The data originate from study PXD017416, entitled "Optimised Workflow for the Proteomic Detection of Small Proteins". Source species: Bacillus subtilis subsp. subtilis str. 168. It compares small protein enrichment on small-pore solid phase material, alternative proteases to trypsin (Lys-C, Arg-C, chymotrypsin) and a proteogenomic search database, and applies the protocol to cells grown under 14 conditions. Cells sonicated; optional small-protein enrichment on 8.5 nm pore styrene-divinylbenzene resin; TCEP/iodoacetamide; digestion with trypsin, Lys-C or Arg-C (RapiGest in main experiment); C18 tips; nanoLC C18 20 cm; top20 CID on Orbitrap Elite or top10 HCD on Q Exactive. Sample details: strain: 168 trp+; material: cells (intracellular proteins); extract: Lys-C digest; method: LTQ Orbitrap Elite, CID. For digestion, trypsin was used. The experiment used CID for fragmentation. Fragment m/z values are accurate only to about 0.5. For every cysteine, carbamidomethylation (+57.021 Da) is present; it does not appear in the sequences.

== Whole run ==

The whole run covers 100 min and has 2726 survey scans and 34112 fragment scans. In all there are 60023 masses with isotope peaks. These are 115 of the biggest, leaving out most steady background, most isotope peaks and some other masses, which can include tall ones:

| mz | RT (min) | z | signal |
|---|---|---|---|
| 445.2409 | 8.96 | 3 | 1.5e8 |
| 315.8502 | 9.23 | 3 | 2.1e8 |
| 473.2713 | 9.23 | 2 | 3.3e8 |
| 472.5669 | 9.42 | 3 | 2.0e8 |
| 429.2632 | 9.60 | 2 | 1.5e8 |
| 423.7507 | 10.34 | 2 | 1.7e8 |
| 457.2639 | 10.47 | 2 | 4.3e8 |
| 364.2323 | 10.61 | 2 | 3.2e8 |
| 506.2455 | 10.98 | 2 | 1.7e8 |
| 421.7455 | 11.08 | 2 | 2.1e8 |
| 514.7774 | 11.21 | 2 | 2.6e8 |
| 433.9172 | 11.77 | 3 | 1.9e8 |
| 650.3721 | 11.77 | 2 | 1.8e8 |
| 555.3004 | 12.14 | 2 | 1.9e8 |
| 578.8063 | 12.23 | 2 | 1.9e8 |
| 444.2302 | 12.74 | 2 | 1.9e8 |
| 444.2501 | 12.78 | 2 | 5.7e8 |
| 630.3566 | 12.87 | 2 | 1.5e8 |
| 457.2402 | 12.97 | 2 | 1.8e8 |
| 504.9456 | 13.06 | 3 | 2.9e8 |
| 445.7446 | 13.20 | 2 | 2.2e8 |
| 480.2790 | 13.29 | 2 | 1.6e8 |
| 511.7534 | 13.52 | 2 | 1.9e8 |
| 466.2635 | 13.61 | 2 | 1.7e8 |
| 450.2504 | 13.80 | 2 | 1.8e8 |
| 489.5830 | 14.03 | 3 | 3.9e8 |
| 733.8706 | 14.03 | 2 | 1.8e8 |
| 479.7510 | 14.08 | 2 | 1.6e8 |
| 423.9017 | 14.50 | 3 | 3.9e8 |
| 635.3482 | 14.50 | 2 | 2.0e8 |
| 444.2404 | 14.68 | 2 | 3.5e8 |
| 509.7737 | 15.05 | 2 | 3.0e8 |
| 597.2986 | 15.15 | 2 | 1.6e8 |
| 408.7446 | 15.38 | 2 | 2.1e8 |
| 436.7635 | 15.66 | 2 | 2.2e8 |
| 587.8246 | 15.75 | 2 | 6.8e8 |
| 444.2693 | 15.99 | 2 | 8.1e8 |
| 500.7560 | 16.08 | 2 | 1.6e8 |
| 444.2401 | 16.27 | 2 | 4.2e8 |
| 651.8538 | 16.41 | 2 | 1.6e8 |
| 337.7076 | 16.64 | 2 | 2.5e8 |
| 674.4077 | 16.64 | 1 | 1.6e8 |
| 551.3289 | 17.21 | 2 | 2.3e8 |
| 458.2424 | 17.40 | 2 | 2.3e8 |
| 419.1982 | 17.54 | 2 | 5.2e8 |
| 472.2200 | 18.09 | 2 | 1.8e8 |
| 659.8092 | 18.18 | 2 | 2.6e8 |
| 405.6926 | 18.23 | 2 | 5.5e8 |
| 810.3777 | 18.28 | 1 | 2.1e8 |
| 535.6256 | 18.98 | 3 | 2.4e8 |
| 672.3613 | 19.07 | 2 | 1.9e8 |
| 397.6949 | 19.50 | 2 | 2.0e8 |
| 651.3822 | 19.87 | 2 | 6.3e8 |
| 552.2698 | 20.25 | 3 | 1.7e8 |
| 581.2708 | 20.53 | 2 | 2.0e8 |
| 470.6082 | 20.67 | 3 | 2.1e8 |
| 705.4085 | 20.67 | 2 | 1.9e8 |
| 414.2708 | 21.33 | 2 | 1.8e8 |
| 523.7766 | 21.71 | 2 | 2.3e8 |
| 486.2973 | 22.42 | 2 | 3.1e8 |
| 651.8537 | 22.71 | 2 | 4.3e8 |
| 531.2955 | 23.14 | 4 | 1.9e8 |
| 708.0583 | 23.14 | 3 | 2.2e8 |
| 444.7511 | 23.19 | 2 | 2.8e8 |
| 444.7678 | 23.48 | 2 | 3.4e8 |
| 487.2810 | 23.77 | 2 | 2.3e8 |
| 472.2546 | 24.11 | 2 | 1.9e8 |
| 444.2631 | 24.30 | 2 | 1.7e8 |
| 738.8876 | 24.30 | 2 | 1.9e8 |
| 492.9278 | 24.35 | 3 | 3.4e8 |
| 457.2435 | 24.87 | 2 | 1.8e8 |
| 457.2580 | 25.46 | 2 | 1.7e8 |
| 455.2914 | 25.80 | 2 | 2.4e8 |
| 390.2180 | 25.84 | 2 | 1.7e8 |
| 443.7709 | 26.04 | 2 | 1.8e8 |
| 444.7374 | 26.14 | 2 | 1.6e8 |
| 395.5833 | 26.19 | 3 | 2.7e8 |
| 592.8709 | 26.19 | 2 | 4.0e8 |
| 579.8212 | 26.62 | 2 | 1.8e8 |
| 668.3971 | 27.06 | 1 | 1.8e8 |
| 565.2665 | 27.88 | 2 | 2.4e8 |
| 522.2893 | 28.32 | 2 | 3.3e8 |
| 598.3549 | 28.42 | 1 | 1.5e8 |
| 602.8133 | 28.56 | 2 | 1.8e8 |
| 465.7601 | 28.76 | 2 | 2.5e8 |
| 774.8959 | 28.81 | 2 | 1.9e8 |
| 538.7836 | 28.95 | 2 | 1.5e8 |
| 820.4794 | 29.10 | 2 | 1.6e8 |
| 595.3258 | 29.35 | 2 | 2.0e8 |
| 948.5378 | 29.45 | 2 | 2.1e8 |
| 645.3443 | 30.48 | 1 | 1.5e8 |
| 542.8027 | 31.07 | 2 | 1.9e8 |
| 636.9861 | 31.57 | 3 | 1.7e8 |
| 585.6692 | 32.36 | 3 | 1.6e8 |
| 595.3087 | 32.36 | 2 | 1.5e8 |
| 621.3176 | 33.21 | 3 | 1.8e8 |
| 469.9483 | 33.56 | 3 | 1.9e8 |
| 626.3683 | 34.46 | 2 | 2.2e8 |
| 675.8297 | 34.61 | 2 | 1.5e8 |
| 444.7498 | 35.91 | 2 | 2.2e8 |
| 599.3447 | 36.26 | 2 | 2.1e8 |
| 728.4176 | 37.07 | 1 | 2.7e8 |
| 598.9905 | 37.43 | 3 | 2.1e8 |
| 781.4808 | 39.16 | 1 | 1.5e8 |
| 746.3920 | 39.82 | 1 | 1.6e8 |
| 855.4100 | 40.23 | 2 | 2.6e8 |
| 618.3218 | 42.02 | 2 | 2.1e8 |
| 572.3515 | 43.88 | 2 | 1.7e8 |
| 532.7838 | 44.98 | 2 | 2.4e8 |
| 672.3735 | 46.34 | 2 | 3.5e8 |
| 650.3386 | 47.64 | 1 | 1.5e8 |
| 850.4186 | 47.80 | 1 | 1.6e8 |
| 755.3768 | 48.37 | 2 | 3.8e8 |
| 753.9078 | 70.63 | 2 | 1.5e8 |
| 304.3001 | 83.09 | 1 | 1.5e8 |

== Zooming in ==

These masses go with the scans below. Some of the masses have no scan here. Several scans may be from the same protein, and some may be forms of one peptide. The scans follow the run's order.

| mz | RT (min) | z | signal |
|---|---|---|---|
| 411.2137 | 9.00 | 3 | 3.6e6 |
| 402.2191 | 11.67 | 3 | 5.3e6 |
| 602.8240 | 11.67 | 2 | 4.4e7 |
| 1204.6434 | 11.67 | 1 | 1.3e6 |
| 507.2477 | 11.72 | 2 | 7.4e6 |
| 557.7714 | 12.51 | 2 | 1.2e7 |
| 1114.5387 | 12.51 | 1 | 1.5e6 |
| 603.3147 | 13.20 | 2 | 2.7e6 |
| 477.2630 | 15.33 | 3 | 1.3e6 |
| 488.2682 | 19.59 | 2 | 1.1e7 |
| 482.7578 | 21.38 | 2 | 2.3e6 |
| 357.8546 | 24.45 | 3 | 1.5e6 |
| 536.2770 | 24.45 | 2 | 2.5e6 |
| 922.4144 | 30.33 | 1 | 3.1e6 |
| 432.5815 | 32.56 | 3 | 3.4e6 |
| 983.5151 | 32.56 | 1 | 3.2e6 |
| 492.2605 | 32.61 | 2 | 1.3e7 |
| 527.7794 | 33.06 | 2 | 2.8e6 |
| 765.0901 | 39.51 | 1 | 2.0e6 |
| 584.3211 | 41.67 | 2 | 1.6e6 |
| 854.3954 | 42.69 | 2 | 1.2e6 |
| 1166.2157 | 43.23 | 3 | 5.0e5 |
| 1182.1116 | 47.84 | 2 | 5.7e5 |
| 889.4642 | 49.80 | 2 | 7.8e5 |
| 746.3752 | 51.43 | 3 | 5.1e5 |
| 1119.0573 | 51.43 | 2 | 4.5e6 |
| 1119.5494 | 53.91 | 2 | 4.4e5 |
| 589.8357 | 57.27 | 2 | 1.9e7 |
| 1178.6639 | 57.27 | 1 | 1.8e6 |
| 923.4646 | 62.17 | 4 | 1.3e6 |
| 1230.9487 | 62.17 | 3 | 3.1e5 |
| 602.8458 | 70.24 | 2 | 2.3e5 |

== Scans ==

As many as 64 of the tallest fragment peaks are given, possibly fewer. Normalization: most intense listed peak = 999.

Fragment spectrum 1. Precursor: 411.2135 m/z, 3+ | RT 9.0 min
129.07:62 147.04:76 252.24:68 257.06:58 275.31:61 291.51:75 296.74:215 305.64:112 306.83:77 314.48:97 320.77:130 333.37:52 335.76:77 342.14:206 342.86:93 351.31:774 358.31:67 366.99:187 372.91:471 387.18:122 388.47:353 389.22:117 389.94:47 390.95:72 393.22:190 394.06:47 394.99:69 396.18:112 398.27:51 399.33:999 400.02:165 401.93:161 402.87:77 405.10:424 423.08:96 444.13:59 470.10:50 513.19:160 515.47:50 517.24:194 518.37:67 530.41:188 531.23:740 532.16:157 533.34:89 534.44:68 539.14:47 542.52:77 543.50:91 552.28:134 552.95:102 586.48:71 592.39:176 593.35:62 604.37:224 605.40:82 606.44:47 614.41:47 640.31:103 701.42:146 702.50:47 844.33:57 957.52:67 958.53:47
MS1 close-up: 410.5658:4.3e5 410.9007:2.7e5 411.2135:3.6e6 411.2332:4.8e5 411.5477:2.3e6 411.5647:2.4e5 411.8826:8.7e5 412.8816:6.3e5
Interpreted peaks: y1 +K (147.04), y2 +Q (275.31), y3 +I (388.47), y10²⁺ (552.28), b9 (957.52), y7²⁺ or b8²⁺ (423.08), b10²⁺ or y10-H2O²⁺ (543.50), prec-H2O³⁺ (405.10), b9 isotope (958.53)
Candidate: QMGADILDIQK, probability 0.40 or M(+15.99)TGVPVNELQK, probability 0.15 or anything else, probability 0.45
The evidence is split between these peptides.
Source protein: Site-specific recombinase, phage integrase family (SC09_contig8orf00183, A0A0D1K8R4), if the peptide is right

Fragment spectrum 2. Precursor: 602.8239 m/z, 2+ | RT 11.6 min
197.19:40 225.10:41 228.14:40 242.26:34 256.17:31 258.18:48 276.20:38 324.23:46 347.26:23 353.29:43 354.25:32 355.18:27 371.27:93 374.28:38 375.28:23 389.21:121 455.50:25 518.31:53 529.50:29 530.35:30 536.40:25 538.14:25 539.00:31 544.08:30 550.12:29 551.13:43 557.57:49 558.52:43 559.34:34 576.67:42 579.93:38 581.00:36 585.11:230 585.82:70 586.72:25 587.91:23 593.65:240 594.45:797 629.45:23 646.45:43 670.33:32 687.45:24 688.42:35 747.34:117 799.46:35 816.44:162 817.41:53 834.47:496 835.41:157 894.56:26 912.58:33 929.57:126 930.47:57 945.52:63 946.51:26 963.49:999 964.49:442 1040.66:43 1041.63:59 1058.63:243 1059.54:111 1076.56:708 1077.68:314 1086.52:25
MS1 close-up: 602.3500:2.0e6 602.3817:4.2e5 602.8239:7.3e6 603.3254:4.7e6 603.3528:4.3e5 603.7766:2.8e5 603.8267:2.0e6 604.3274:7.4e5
Interpreted peaks: y2 +EK (276.20), y3 +L (389.21), y4 +E (518.31), y5 +Q (646.45), y6 +T (747.34), y6²⁺ (374.28), y7 +S (834.47), y8 +E (963.49), y9 +I (1076.56), b2 +KI (242.26), b3 +E (371.27), b5 +ST (559.34), b6 +Q (687.45), b7 +E (816.44), b8 +L (929.57), b9 +E (1058.63), y2-H2O (258.18), y8-H2O (945.52), b2-NH3 (225.10), b3-H2O (353.29), b6-NH3 (670.33), b7-NH3 (799.46), b8-NH3 (912.58), b9-NH3 (1041.63), prec-H2O²⁺ (593.65), y7 isotope (835.41), b8 isotope (930.47), y8 isotope (964.49), y9 isotope (1077.68)
Candidate: KIESTQELEK, probability 0.99
Source protein: Thioredoxin-like protein YtpP (ytpP, O34357)

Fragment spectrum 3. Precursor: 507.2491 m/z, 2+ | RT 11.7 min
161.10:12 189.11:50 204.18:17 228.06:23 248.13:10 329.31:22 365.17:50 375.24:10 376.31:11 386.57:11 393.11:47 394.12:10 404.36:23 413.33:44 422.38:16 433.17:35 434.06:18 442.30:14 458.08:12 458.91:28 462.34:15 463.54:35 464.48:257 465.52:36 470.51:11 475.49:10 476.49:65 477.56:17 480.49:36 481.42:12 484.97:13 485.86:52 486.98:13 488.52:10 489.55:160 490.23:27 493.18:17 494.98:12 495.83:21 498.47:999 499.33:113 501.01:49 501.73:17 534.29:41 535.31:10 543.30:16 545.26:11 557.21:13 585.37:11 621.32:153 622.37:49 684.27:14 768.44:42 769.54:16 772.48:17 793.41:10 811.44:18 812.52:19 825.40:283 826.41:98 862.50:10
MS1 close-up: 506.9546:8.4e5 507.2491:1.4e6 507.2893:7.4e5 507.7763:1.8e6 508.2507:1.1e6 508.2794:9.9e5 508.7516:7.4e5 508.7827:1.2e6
Interpreted peaks: y5 (433.17), y6 +T (534.29), y7 +S (621.32), y8 +F (768.44), y9 +G (825.40), y9²⁺ (413.33), b2 +ST (189.11), b4 +GF (393.11), b3-H2O (228.06), a4 (365.17), prec-H2O²⁺ (498.47), b4 isotope (394.12), y6 isotope (535.31), y7 isotope (622.37), y8 isotope (769.54), y9 isotope (826.41)
Candidate: STGFSTGGATK, probability 0.99
Source protein: Deoxyribose-phosphate aldolase (deoC, P39121)

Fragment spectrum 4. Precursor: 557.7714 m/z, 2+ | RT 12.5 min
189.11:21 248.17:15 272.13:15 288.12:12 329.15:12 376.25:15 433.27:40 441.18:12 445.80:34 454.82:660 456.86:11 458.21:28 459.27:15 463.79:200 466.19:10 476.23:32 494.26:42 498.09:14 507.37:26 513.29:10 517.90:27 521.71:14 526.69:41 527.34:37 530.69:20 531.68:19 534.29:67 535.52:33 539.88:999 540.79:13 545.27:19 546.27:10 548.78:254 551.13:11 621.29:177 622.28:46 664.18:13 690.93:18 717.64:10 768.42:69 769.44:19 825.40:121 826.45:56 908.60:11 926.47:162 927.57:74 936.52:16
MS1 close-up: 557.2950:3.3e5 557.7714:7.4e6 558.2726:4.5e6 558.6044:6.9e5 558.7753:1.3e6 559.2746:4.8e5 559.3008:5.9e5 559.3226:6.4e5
Against scan 3, the neutral mass is about 101.04 Da heavier. The peaks in common include scan 3's y5, y6, y7, y8 and y9. Shifted by that mass, divided by the ion's charge: scan 3's b4 to 494.26 (b5 here), y9²⁺ to 463.79 (y10²⁺ here).
Interpreted peaks: y4 (376.25), y5 +G (433.27), y6 +T (534.29), y7 +S (621.29), y8 +F (768.42), y9 +G (825.40), y10 +T (926.47), y10²⁺ (463.79), y11²⁺ +S (507.37), b2 +TS (189.11), b5 +TGF (494.26), y10-H2O²⁺ (454.82), b5-H2O (476.23), prec-H2O²⁺ (548.78), y7 isotope (622.28), y8 isotope (769.44), y9 isotope (826.45), y10 isotope (927.57)
Candidate: TSTGFSTGGATK, probability 0.99
Source protein: Deoxyribose-phosphate aldolase (deoC, P39121)

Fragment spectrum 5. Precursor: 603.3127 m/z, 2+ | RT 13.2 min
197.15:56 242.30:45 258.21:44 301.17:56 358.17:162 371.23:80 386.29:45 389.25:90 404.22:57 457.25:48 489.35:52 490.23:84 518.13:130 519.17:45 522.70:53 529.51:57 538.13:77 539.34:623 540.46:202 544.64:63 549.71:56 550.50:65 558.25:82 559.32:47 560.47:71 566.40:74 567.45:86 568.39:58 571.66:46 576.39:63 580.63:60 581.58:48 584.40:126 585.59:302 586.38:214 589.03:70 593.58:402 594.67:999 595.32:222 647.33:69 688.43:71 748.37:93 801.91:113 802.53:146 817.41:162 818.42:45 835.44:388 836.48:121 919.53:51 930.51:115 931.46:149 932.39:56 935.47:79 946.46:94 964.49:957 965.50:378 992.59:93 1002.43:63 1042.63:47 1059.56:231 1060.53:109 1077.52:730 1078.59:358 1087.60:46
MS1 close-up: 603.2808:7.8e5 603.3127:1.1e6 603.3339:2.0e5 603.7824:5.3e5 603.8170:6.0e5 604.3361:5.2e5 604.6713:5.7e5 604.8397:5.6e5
Against scan 2, this peptide measures about 0.98 Da heavier. Recurring here: that scan's b2, b3, b5 and y3.
Interpreted peaks: y3 +LEK (389.25), y5 +Q(+0.98)E (647.33), y6 +T (748.37), y7 +S (835.44), y8 +E (964.49), y9 +I (1077.52), y9²⁺ (539.34), b2 +KI (242.30), b3 +E (371.23), b5 +ST (559.32), b6 +Q(+0.98) (688.43), b7 +E (817.41), b8 +L (930.51), b9 +E (1059.56), y2-H2O (258.21), y8-H2O (946.46), b9-NH3 (1042.63), prec-H2O²⁺ (594.67), y7 isotope (836.48), y8 isotope (965.50), y9 isotope (1078.59)
Candidate: KIESTQ(+0.98)ELEK, probability 0.99
Source protein: Thioredoxin-like protein YtpP (ytpP, O34357)

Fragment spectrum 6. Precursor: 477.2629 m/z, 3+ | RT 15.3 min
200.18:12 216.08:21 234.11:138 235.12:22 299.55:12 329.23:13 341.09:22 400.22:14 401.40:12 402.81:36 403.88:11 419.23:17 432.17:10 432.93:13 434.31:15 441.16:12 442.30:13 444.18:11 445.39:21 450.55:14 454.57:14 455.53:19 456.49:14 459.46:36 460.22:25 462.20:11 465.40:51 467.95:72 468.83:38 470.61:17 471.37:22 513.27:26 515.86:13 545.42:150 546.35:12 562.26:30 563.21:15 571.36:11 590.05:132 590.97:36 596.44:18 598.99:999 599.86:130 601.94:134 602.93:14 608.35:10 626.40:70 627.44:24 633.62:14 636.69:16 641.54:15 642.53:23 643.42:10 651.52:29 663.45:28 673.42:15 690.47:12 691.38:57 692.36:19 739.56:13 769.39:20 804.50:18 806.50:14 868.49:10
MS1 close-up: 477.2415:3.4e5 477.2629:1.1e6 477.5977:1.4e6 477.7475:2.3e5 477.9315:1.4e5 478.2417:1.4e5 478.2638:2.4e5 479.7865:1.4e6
Interpreted peaks: y2 +SK (234.11), y5 +GRD (562.26), y6 +E (691.38), y7²⁺ +I (402.81), y8²⁺ +L (459.46), y11²⁺ +RDL (651.52), b4 (513.27), b5 +L (626.40), b10²⁺ (598.99), y2-H2O (216.08), b10-H2O²⁺ (590.05), y5 isotope (563.21), b5 isotope (627.44), y6 isotope (692.36)
Candidate: QRDLLIEGRDSK, probability 0.99
Source protein: Glutamate synthase [NADPH] small chain (gltB, O34399)

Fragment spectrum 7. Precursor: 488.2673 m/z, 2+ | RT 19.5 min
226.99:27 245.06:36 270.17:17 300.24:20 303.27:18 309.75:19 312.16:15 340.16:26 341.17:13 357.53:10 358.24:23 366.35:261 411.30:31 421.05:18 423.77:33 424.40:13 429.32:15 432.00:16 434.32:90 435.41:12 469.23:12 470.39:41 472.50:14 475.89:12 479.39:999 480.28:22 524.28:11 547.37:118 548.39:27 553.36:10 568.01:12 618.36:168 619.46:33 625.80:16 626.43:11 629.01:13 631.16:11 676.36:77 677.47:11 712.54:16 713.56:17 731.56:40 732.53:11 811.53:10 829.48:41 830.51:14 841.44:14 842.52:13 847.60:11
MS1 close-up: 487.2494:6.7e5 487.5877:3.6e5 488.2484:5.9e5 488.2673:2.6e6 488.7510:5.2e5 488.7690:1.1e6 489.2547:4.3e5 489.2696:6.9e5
Interpreted peaks: y3 +MRK (434.32), y4 +L (547.37), y5 +A (618.36), y6 +I (731.56), y6²⁺ (366.35), y7²⁺ +D (423.77), b2 +ED (245.06), b3 +I (358.24), b2-H2O (226.99), b3-H2O (340.16), b4-H2O (411.30), prec-H2O²⁺ (479.39), y3 isotope (435.41), y4 isotope (548.39), y5 isotope (619.46), y6 isotope (732.53)
Candidate: EDIALMRK, probability 0.99
Source protein: Deoxyribose-phosphate aldolase (deoC, P39121)

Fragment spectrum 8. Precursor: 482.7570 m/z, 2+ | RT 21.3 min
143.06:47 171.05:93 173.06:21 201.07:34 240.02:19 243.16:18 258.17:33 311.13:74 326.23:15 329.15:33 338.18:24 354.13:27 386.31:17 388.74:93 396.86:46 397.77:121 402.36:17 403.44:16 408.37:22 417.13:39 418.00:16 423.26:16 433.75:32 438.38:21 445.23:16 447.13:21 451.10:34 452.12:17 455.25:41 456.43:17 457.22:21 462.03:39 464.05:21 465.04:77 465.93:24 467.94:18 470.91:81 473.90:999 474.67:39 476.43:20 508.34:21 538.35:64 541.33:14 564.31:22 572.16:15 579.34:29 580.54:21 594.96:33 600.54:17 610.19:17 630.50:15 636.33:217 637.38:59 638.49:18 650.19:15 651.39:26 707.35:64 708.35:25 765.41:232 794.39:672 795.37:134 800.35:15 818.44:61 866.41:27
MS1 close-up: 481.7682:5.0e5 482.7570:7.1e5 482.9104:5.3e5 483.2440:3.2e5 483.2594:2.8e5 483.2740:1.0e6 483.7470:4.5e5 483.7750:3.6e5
Interpreted peaks: y4 (508.34), y5 +A (579.34), y6 +G (636.33), y7 +A (707.35), y7²⁺ (354.13), y8 +S (794.39), y8²⁺ (397.77), b2 +AV (171.05), b3 +S (258.17), b4 +A (329.15), b6 +GA (457.22), b9 +DFV (818.44), y8-H2O²⁺ (388.74), b4-H2O (311.13), a2 (143.06), prec-H2O²⁺ (473.90), y6 isotope (637.38), y7 isotope (708.35), y8 isotope (795.37)
Candidate: AVSAGADFVK, probability 0.99
Source protein: Deoxyribose-phosphate aldolase (deoC, P39121)

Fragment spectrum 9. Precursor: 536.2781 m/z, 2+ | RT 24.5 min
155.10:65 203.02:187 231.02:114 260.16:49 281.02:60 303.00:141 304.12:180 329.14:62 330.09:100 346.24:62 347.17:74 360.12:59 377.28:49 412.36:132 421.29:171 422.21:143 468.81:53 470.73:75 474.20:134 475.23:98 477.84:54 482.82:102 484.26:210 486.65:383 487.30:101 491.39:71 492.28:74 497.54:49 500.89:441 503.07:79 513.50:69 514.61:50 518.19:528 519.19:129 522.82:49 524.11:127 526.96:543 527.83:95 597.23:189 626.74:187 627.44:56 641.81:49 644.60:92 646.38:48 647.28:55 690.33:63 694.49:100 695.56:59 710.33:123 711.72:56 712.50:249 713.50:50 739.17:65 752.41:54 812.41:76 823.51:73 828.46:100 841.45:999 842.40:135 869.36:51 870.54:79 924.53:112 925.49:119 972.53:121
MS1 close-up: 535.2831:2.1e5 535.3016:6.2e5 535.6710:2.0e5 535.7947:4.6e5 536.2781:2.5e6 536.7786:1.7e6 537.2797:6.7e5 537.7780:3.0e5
Interpreted peaks: y2 +LK (260.16), y4 +SH (484.26), y5 +L (597.23), y6 +D (712.50), y7 +E (841.45), y7²⁺ (421.29), y8 +M (972.53), y8²⁺ (486.65), b2 +VM (231.02), b3 +E (360.12), b4 +D (475.23), b7 +LSH (812.41), b8 +L (925.49), y6-H2O (694.49), y7-H2O (823.51), y7-H2O²⁺ (412.36), a2 (203.02), a6 (647.28), prec-H2O²⁺ (526.96), y6-H2O isotope (695.56), y6 isotope (713.50), y7 isotope (842.40)
Candidate: VMEDLSHLK, probability 0.99
Source protein: Methylthioribose kinase (mtnK, O31663)

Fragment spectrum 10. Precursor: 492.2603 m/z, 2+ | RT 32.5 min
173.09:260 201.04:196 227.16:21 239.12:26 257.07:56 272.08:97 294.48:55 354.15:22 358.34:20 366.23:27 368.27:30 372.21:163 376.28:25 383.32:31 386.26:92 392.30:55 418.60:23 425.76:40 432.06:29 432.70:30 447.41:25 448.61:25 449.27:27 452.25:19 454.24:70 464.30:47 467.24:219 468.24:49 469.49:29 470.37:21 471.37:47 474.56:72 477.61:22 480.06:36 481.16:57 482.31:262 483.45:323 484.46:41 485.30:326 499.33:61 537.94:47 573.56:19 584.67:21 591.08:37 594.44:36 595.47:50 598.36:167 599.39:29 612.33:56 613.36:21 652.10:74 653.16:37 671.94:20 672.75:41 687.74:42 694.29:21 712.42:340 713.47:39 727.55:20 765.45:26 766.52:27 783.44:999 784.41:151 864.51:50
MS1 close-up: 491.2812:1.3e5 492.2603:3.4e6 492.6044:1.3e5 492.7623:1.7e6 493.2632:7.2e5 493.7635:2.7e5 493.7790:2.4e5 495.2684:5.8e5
Interpreted peaks: y2 +HT (257.07), y3 +D (372.21), y4 +I (485.30), y5 +I (598.36), y6 +N (712.42), y7 +A (783.44), b2 +SL (201.04), b3 +A (272.08), b4 +N (386.26), b5 +I (499.33), b6 +I (612.33), b7 +D (727.55), b8 +H (864.51), y2-H2O (239.12), y3-H2O (354.15), y4-H2O (467.24), y7-H2O (765.45), b4-H2O (368.27), b5-NH3 (482.31), b6-H2O (594.44), b6-NH3 (595.47), a2 (173.09), a5 (471.37), prec-H2O²⁺ (483.45), y4-H2O isotope (468.24), y5 isotope (599.39), b6 isotope (613.36), y6 isotope (713.47), y7 isotope (784.41)
Candidate: SLANIIDHT, probability 0.99
Source protein: Deoxyribose-phosphate aldolase (deoC, P39121)

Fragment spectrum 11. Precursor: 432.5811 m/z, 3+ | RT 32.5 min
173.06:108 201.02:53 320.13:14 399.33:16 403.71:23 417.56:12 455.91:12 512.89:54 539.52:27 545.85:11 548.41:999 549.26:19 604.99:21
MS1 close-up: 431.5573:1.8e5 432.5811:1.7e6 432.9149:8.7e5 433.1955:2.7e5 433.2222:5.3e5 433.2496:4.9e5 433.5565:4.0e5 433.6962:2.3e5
Interpreted peaks: y9²⁺ (512.89), y10²⁺ +A (548.41), y11²⁺ +L (604.99), y11³⁺ (403.71), b2 +SL (201.02), y10-H2O²⁺ (539.52), a2 (173.06)
Candidate: SLANIIDHTALK, probability 0.90
Source protein: Deoxyribose-phosphate aldolase (deoC, P39121)

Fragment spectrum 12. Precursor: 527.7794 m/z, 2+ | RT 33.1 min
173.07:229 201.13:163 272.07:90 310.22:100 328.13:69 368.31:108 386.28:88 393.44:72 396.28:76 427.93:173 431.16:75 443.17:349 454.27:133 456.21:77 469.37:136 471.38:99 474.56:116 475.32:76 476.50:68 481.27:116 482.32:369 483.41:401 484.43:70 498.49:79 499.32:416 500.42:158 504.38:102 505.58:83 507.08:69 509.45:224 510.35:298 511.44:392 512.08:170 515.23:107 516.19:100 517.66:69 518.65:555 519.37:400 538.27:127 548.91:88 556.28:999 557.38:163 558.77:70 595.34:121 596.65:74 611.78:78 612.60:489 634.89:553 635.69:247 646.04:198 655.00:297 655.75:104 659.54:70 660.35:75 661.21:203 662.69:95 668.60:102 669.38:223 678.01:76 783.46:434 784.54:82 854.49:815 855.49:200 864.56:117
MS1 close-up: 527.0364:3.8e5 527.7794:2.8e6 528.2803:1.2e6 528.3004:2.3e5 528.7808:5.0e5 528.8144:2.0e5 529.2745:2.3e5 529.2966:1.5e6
Relative to scan 10, this peptide measures about 71.04 Da heavier. Shared peaks include scan 10's b2, b3, b4, b5 and b8. Shifted by that mass: scan 10's y2 to 328.13 (y3 here), y3 to 443.17 (y4 here), y4 to 556.28 (y5 here), y5 to 669.38 (y6 here), y6 to 783.46 (y7 here).
Interpreted peaks: y3 +HTA (328.13), y4 +D (443.17), y5 +I (556.28), y6 +I (669.38), y7 +N (783.46), y8 +A (854.49), y8²⁺ (427.93), b2 +SL (201.13), b3 +A (272.07), b4 +N (386.28), b5 +I (499.32), b8 +IDH (864.56), b9²⁺ +T (483.41), y3-H2O (310.22), y5-H2O (538.27), b4-H2O (368.31), b5-H2O (481.27), b5-NH3 (482.32), b6-NH3 (595.34), a2 or y2-H2O (173.07), prec-H2O²⁺ (518.65), b5 isotope (500.42), y5 isotope (557.38), y7 isotope (784.54), y8 isotope (855.49)
Candidate: SLANIIDHTA, probability 0.99
Source protein: Deoxyribose-phosphate aldolase (deoC, P39121)

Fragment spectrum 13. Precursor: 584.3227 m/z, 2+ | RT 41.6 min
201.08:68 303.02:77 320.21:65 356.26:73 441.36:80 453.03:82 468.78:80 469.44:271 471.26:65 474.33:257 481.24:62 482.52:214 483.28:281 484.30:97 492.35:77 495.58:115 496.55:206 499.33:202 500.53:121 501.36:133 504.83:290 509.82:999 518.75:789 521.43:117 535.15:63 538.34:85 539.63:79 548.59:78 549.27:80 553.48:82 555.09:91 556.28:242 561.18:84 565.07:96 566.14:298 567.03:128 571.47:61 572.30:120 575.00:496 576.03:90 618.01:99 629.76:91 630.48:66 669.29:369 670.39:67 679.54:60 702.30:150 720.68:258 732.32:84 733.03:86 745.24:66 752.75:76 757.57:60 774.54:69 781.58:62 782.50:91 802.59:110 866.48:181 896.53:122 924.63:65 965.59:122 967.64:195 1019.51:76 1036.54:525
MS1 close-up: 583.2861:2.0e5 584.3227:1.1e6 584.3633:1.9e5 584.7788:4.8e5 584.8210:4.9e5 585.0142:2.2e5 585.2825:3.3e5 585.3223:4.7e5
Against scan 12, the neutral mass is about 113.09 Da heavier. Recurring here: that scan's b2, b5 and b9²⁺. Shifted by that mass: that scan's y3 to 441.36 (y4 here), y4 to 556.28 (y5 here), y5 to 669.29 (y6 here), y6 to 782.50 (y7 here), y7 to 896.53 (y8 here).
Interpreted peaks: y4 (441.36), y5 +D (556.28), y6 +I (669.29), y7 +I (782.50), y8 +N (896.53), y9 +A (967.64), b2 +SL (201.08), b5 +ANI (499.33), b9 (965.59), b9²⁺ (483.28), b10 +A (1036.54), b10²⁺ (518.75), y5-H2O (538.34), b5-H2O (481.24), b10-NH3 (1019.51), b10-H2O²⁺ (509.82), a5 (471.26), prec-H2O²⁺ (575.00), y6 isotope (670.39)
Candidate: SLANIIDHTAL, probability 0.99
Source protein: Deoxyribose-phosphate aldolase (deoC, P39121)

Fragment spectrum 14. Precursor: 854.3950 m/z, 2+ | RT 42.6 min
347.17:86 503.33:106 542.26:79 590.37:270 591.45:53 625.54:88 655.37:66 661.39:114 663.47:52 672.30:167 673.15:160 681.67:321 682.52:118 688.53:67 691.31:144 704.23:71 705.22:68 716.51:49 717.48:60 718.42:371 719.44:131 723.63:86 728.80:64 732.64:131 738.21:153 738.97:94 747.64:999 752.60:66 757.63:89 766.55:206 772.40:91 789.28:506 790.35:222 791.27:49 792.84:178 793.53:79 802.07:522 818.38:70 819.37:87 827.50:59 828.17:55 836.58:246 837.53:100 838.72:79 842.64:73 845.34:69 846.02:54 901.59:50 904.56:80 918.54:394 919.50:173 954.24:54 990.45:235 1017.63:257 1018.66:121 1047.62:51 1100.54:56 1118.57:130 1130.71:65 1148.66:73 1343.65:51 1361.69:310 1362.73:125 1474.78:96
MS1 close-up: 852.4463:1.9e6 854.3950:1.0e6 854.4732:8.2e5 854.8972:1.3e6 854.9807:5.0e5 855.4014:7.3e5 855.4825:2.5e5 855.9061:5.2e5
Interpreted peaks: y4 (347.17), y5 +R (503.33), y6 +S (590.37), y7 +A (661.39), y8 +G (718.42), y9 +A (789.28), y10 +E (918.54), y11 +V (1017.63), y12 +M (1148.66), y13²⁺ +T (625.54), y15²⁺ +VD (732.64), b6 (691.31), b7 +V (790.35), b9 +EA (990.45), b10 +G (1047.62), b11 +A (1118.57), b13 +SR (1361.69), b13²⁺ (681.67), b14 +I (1474.78), b15²⁺ +G (766.55), b16²⁺ +A (802.07), y12-H2O (1130.71), y15-H2O²⁺ (723.63), b5-H2O (542.26), b11-H2O (1100.54), b13-H2O (1343.65), b7-H2O or y9-NH3 (772.40), prec-H2O²⁺ (845.34), y6 isotope (591.45), y8 isotope (719.44), b7 isotope (791.27), y11 isotope (1018.66), b13 isotope (1362.73)
Candidate: EDVDTMVEAGASRIGAS, probability 0.99
Source protein: Deoxyribose-phosphate aldolase (deoC, P39121)

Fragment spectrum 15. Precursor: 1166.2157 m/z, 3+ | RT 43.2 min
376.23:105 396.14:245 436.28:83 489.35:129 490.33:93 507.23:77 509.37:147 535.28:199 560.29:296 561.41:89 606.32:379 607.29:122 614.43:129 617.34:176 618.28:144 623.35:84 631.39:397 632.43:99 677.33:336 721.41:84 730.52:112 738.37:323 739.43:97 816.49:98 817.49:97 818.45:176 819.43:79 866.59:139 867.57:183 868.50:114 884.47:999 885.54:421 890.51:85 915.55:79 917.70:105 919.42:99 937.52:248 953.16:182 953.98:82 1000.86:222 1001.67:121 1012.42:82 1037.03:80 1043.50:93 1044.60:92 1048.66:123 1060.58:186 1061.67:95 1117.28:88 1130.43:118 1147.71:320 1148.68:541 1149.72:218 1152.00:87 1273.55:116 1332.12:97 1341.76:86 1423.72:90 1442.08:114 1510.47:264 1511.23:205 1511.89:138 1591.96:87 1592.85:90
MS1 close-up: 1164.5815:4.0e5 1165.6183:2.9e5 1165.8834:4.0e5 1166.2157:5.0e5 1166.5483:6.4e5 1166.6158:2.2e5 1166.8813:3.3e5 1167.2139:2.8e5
Interpreted peaks: y6 (614.43), y8 +SD (816.49), y18²⁺ (953.16), y20²⁺ +PA (1037.03), y21²⁺ +C (1117.28), y24²⁺ +GRV (1273.55), y28²⁺ (1510.47), b12 (1423.72), b26²⁺ (1442.08)
Candidate: TNNFPEFTGRVCPAPCEGSCTLAISDPAVSIK with an M+1 precursor, probability 0.35 or anything else, probability 0.65
Source protein: Glutamate synthase [NADPH] small chain (gltB, O34399), if the peptide is right

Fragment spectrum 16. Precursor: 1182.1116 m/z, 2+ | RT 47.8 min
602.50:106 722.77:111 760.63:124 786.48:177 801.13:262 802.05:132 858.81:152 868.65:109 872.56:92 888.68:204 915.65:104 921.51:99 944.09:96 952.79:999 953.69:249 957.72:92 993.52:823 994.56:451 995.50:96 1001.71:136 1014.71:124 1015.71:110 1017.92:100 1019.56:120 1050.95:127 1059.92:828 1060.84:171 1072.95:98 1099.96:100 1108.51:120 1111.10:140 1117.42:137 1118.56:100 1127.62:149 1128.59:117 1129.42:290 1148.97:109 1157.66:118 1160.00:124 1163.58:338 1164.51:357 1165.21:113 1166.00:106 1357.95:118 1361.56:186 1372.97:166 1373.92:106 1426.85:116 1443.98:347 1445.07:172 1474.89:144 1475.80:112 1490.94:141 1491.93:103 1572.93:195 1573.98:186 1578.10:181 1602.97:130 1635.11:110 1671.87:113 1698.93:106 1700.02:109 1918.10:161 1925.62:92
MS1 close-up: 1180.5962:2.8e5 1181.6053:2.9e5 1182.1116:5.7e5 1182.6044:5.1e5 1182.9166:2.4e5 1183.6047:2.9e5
Interpreted peaks: y6 (602.50), y8 +SA (760.63), y10 +GA (888.68), y11 +I (1001.71), y12 +R (1157.66), y15 +GAS (1372.97), y16 +A (1443.98), y16²⁺ (722.77), y17 +E (1572.93), y20²⁺ +TMV (952.79), y22²⁺ +VD (1059.92), y23²⁺ +D (1117.42), b13 (1361.56), b14 +I (1474.89), b16 +GA (1602.97), y16-NH3 (1426.85), a10 (1019.56), b17-H2O or y18 (1671.87), y15 isotope (1373.92), y16 isotope (1445.07), b14 isotope (1475.80), y17 isotope (1573.98)
Candidate: EDVDTMVEAGASRIGASAGVSIVK with an M+1 precursor, probability 0.90
Source protein: Deoxyribose-phosphate aldolase (deoC, P39121)

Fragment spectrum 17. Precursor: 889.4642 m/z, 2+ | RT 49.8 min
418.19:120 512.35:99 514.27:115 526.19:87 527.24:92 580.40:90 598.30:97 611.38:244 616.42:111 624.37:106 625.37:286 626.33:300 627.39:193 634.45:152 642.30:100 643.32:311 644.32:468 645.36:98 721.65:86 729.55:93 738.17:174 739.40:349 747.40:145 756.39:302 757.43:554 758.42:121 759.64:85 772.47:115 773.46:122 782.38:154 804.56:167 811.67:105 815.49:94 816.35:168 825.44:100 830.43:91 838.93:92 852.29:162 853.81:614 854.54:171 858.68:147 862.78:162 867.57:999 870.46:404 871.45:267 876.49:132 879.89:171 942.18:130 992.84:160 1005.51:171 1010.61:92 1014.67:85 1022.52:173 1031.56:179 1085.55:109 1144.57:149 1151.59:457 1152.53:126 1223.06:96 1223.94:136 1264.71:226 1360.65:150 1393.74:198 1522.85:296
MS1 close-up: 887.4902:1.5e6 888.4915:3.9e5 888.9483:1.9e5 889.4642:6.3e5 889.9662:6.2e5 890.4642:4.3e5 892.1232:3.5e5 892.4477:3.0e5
Interpreted peaks: y4 (418.19), y6 +TD (634.45), y7 +L (747.40), y9 +QF (1022.52), y10 +E (1151.59), y11 +I (1264.71), y12 +E (1393.74), y13 +E (1522.85), b4 (514.27), b5 +I (627.39), b6 +E (756.39), b8 +QF (1031.56), b9 +L (1144.57), b11 +TD (1360.65), y8-H2O (876.49), y9-NH3 (1005.51), b6-NH3 (739.40), y10 isotope (1152.53)
Candidate: (+26.02)-TKEEIEQFLTDSLAK, probability 0.85 or anything else, probability 0.15
Source protein: Thioredoxin-like protein YtpP (ytpP, O34357)

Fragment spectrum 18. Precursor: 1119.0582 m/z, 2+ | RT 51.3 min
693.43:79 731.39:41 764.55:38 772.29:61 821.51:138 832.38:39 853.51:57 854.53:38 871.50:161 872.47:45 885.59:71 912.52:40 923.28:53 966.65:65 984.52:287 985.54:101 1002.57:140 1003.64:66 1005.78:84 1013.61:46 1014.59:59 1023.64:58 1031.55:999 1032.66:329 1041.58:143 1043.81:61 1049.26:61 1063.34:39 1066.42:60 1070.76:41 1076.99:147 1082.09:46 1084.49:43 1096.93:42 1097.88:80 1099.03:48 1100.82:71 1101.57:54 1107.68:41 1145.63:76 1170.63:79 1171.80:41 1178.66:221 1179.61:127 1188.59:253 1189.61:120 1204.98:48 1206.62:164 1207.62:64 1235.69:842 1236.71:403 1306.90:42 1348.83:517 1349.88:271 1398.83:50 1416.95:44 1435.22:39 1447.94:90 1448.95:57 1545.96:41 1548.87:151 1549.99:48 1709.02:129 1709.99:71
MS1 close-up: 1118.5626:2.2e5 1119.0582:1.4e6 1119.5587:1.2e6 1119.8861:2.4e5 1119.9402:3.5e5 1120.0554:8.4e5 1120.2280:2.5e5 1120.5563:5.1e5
Interpreted peaks: y6 (693.43), y7 +A (764.55), y8 +G (821.51), y10 +PL (1031.55), y11 +F (1178.66), y12 +G (1235.69), y13 +I (1348.83), y14 +V (1447.94), y15 +T (1548.87), y16 +C (1709.02), b10 (1002.57), b12 +GF (1206.62), y10-H2O (1013.61), y10-NH3 (1014.59), b9-H2O (871.50), b10-H2O (984.52), b11-H2O (1041.58), b12-H2O (1188.59), b14-H2O (1398.83), b10-H2O isotope (985.54), b10 isotope (1003.64), y10 isotope (1032.66), y11 isotope (1179.61), b12-H2O isotope (1189.61), b12 isotope (1207.62), y12 isotope (1236.71), y13 isotope (1349.88), y14 isotope (1448.95), y15 isotope (1549.99), y16 isotope (1709.99)
Candidate: GTGVDVCTVIGFPLGANTTETK, probability 0.90
Source protein: Deoxyribose-phosphate aldolase (deoC, P39121)

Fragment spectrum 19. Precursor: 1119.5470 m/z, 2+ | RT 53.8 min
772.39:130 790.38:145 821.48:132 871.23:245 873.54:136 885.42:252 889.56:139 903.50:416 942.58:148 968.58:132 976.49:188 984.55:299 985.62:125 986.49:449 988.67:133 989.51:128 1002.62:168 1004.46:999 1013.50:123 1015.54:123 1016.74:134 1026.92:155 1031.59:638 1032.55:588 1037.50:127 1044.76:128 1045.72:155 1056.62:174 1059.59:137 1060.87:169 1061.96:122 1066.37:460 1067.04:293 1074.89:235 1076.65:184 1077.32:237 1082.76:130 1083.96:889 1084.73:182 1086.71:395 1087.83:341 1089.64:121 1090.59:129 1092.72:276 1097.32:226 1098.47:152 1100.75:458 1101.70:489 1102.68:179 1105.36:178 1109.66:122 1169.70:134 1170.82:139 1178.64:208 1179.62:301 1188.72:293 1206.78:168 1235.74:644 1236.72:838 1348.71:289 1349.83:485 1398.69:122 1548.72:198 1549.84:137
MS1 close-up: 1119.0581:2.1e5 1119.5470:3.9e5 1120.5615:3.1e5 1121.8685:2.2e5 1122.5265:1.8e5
Interpreted peaks: y11 (1179.62), y12 +G (1236.72), y13 +I (1349.83), b8 (790.38), b9 +V (889.56), b10 +I (1002.62), b11 +G (1059.59), b12 +F (1206.78), y10-NH3 (1015.54), b8-H2O (772.39), b10-H2O (984.55), b12-H2O (1188.72), b14-H2O (1398.69), b10-H2O isotope (985.62)
Candidate: GTGVDVCTVIGFPLGAN(+0.98)TTETK, probability 0.65 or GTGVDVCTVIGFPLGANTTETK with an M+1 precursor, probability 0.05 or anything else, probability 0.30
The 1 Da shift has two readings: isotope or deamidation.
Source protein: Deoxyribose-phosphate aldolase (deoC, P39121), if the peptide is right

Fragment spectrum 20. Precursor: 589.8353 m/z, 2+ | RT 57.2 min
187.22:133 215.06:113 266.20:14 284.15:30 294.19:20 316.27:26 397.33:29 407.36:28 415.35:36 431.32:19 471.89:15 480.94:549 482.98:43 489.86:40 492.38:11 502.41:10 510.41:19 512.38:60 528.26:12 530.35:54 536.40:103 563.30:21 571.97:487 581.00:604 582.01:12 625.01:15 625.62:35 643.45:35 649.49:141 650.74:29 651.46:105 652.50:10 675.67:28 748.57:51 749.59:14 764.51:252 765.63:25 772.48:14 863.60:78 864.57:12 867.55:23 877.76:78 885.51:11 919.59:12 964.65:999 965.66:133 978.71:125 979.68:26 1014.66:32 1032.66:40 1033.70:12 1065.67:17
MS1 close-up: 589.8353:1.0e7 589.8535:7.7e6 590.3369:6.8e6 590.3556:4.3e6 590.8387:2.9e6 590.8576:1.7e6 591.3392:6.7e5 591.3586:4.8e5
Interpreted peaks: y2 +FK (294.19), y3 +L (407.36), y4 +E (536.40), y5 +I (649.49), y6 +V (748.57), y7 +D (863.60), y8 +T (964.65), y8²⁺ (482.98), b2 +TI (215.06), b3 +T (316.27), b4 +D (431.32), b5 +V (530.35), b6 +I (643.45), b7 +E (772.48), b9 +LF (1032.66), b5-H2O (512.38), b8-H2O (867.55), b9-H2O (1014.66), a2 (187.22), prec-H2O²⁺ (581.00), y6 isotope (749.59), y7 isotope (864.57), y8 isotope (965.66), b9 isotope (1033.70)
Candidate: TITDVIELFK, probability 0.99
Source protein: Methylthioribose kinase (mtnK, O31663)

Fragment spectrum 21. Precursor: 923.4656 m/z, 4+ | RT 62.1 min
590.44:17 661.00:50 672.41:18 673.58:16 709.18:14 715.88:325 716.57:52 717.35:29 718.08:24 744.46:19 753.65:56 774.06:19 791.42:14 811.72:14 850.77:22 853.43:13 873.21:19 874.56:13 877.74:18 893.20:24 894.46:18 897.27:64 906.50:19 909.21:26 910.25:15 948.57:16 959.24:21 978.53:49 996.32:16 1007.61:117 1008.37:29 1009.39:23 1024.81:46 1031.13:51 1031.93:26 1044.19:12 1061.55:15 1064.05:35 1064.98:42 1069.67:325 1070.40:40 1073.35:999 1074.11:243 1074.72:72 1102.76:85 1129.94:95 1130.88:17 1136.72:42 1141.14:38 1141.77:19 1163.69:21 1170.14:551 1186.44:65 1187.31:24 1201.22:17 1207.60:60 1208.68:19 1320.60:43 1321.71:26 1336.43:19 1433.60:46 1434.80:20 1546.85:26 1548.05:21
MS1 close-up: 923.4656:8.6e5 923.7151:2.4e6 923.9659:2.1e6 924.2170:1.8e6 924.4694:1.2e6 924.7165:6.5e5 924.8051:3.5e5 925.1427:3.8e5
Interpreted peaks: y19²⁺ (1024.81), y20²⁺ +P (1073.35), y20³⁺ (715.88), y21²⁺ +I (1129.94), y22²⁺ +L (1186.44), y28³⁺ (1007.61), y30³⁺ +DA (1069.67), b12 (1207.60), b13 +L (1320.60), b14 +L (1433.60), b15 +I (1546.85), b22²⁺ (1102.76), b12 isotope (1208.68), b13 isotope (1321.71), b14 isotope (1434.80)
Candidate: AISDVDASDFDALLIPGGFSPDLLRADDRPGEFAK, probability 0.90
Source protein: Putative cysteine protease YraA (yraA, O06006)

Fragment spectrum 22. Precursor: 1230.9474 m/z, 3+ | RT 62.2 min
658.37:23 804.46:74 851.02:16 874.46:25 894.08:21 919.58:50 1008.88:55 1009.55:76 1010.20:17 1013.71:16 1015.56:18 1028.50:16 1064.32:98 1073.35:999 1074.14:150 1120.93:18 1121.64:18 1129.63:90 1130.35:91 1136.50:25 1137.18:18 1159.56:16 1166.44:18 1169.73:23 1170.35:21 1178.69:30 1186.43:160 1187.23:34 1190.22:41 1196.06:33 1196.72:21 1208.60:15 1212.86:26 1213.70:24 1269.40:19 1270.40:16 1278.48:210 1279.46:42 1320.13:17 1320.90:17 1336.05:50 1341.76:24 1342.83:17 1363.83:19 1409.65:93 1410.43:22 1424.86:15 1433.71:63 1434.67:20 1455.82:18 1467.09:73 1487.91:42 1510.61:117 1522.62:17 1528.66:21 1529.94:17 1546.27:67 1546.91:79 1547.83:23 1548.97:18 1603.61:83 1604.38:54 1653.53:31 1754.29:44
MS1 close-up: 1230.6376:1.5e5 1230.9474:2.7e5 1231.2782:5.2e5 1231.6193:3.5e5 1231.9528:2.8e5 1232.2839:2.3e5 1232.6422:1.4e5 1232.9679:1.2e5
The same neutral mass as scan 21, in a different charge state and at about the same time. Recurring here: that scan's b14, b15, y20²⁺, y21²⁺ and y22²⁺.
Interpreted peaks: y7 (804.46), y8 +D (919.58), y13 (1487.91), y16²⁺ +SPD (894.08), y20²⁺ (1073.35), y21²⁺ +I (1129.63), y22²⁺ +L (1186.43), y24²⁺ +AL (1278.48), y25²⁺ +D (1336.05), y26²⁺ +F (1409.65), y27²⁺ +D (1467.09), y28²⁺ +S (1510.61), y30²⁺ +DA (1603.61), b9 (874.46), b11 +FD (1136.50), b14 +ALL (1433.71), b15 +I (1546.91), y20-H2O²⁺ (1064.32), b14 isotope (1434.67), b15 isotope (1547.83)
Candidate: AISDVDASDFDALLIPGGFSPDLLRADDRPGEFAK, probability 0.90
Source protein: Putative cysteine protease YraA (yraA, O06006)

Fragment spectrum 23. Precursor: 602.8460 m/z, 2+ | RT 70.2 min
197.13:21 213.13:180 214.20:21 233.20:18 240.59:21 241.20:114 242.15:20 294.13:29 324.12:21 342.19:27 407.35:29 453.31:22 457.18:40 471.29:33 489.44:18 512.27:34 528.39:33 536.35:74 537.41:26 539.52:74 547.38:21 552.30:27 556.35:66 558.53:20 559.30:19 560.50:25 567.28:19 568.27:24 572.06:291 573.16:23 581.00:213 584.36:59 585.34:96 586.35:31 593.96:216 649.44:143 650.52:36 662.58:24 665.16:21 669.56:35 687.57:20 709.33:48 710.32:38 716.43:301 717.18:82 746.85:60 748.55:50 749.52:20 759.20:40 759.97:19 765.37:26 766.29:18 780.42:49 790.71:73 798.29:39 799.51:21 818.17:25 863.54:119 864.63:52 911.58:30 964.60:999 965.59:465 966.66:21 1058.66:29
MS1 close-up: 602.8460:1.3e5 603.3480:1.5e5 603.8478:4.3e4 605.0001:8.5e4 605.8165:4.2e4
Relative to scan 20, the neutral mass is about 26.02 Da heavier. Shared peaks include scan 20's y2, y3, y4, y5, y6, y7 and y8. Moved by the same mass: that scan's b2 to 241.20, b3 to 342.19, b4 to 457.18, b5 to 556.35, b6 to 669.56.
Interpreted peaks: y2 +FK (294.13), y3 +L (407.35), y4 +E (536.35), y5 +I (649.44), y6 +V (748.55), y7 +D (863.54), y8 +T (964.60), b2 +(+26.02)-TI (241.20), b3 +T (342.19), b4 +D (457.18), b5 +V (556.35), b6 +I (669.56), b8 +EL (911.58), b9 +F (1058.66), b7-H2O (780.42), a2 (213.13), a5 (528.39), prec-H2O²⁺ (593.96), y4 isotope (537.41), y5 isotope (650.52), y6 isotope (749.52), y7 isotope (864.63), y8 isotope (965.59)
Candidate: (+26.02)-TITDVIELFK, probability 0.70 or anything else, probability 0.30
Source protein: Methylthioribose kinase (mtnK, O31663), if the peptide is right

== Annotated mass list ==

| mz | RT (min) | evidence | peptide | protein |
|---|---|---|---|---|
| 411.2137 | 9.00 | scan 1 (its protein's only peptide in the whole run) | QMGADILDIQK (only a guess) | Site-specific recombinase, phage integrase family (A0A0D1K8R4), if the peptide is right (rests on one peptide) |
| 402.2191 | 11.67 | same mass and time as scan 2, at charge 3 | KIESTQELEK | ytpP |
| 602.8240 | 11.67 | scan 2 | KIESTQELEK | ytpP |
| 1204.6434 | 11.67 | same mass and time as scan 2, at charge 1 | KIESTQELEK | ytpP |
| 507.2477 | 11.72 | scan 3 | STGFSTGGATK | deoC |
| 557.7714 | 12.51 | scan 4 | TSTGFSTGGATK | deoC |
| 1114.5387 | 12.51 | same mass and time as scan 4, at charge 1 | TSTGFSTGGATK | deoC |
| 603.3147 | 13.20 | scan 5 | KIESTQ(+0.98)ELEK | ytpP |
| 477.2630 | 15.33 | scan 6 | QRDLLIEGRDSK | gltB |
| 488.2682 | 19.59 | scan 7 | EDIALMRK | deoC |
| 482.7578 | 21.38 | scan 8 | AVSAGADFVK | deoC |
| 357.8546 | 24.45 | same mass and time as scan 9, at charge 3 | VMEDLSHLK | mtnK |
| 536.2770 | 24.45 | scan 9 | VMEDLSHLK | mtnK |
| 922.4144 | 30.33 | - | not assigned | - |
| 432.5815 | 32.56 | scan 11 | SLANIIDHTALK | deoC |
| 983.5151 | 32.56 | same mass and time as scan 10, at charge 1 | SLANIIDHT | deoC |
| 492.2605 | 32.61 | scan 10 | SLANIIDHT | deoC |
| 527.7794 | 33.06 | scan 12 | SLANIIDHTA | deoC |
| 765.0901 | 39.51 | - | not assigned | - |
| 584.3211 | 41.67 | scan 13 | SLANIIDHTAL | deoC |
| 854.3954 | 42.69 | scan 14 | EDVDTMVEAGASRIGAS | deoC |
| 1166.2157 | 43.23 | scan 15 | TNNFPEFTGRVCPAPCEGSCTLAISDPAVSIK with an M+1 precursor (only a guess) | gltB, if the peptide is right |
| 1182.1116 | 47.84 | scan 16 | EDVDTMVEAGASRIGASAGVSIVK with an M+1 precursor | deoC |
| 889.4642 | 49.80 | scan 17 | (+26.02)-TKEEIEQFLTDSLAK | ytpP |
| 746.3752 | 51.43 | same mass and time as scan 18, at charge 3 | GTGVDVCTVIGFPLGANTTETK | deoC |
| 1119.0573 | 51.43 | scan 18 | GTGVDVCTVIGFPLGANTTETK | deoC |
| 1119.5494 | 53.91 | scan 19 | GTGVDVCTVIGFPLGAN(+0.98)TTETK (uncertain) | deoC, if the peptide is right |
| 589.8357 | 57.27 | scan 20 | TITDVIELFK | mtnK |
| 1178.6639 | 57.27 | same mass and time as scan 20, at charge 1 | TITDVIELFK | mtnK |
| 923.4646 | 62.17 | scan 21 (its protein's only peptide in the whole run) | AISDVDASDFDALLIPGGFSPDLLRADDRPGEFAK | yraA (rests on one peptide) |
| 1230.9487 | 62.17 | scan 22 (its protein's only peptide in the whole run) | AISDVDASDFDALLIPGGFSPDLLRADDRPGEFAK | yraA (rests on one peptide) |
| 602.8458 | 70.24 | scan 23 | (+26.02)-TITDVIELFK (uncertain) | mtnK, if the peptide is right |

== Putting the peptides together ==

- Scans 2, 5 and 17: 2 peptides of Thioredoxin-like protein YtpP (ytpP, O34357). These scans cover residues 3-12 and 92-106 of its 107 residues.
- Scans 3, 4, 7, 8, 10, 11, 12, 13, 14, 16 and 18: 11 peptides of Deoxyribose-phosphate aldolase (deoC, P39121). These scans cover residues 2-13, 52-73, 143-172 and 190-213 of its 223 residues. Scan 19 may belong here too.
- Scans 9 and 20: 2 peptides of Methylthioribose kinase (mtnK, O31663). These scans cover residues 113-121 and 383-392 of its 397 residues. Scan 23 may belong here too.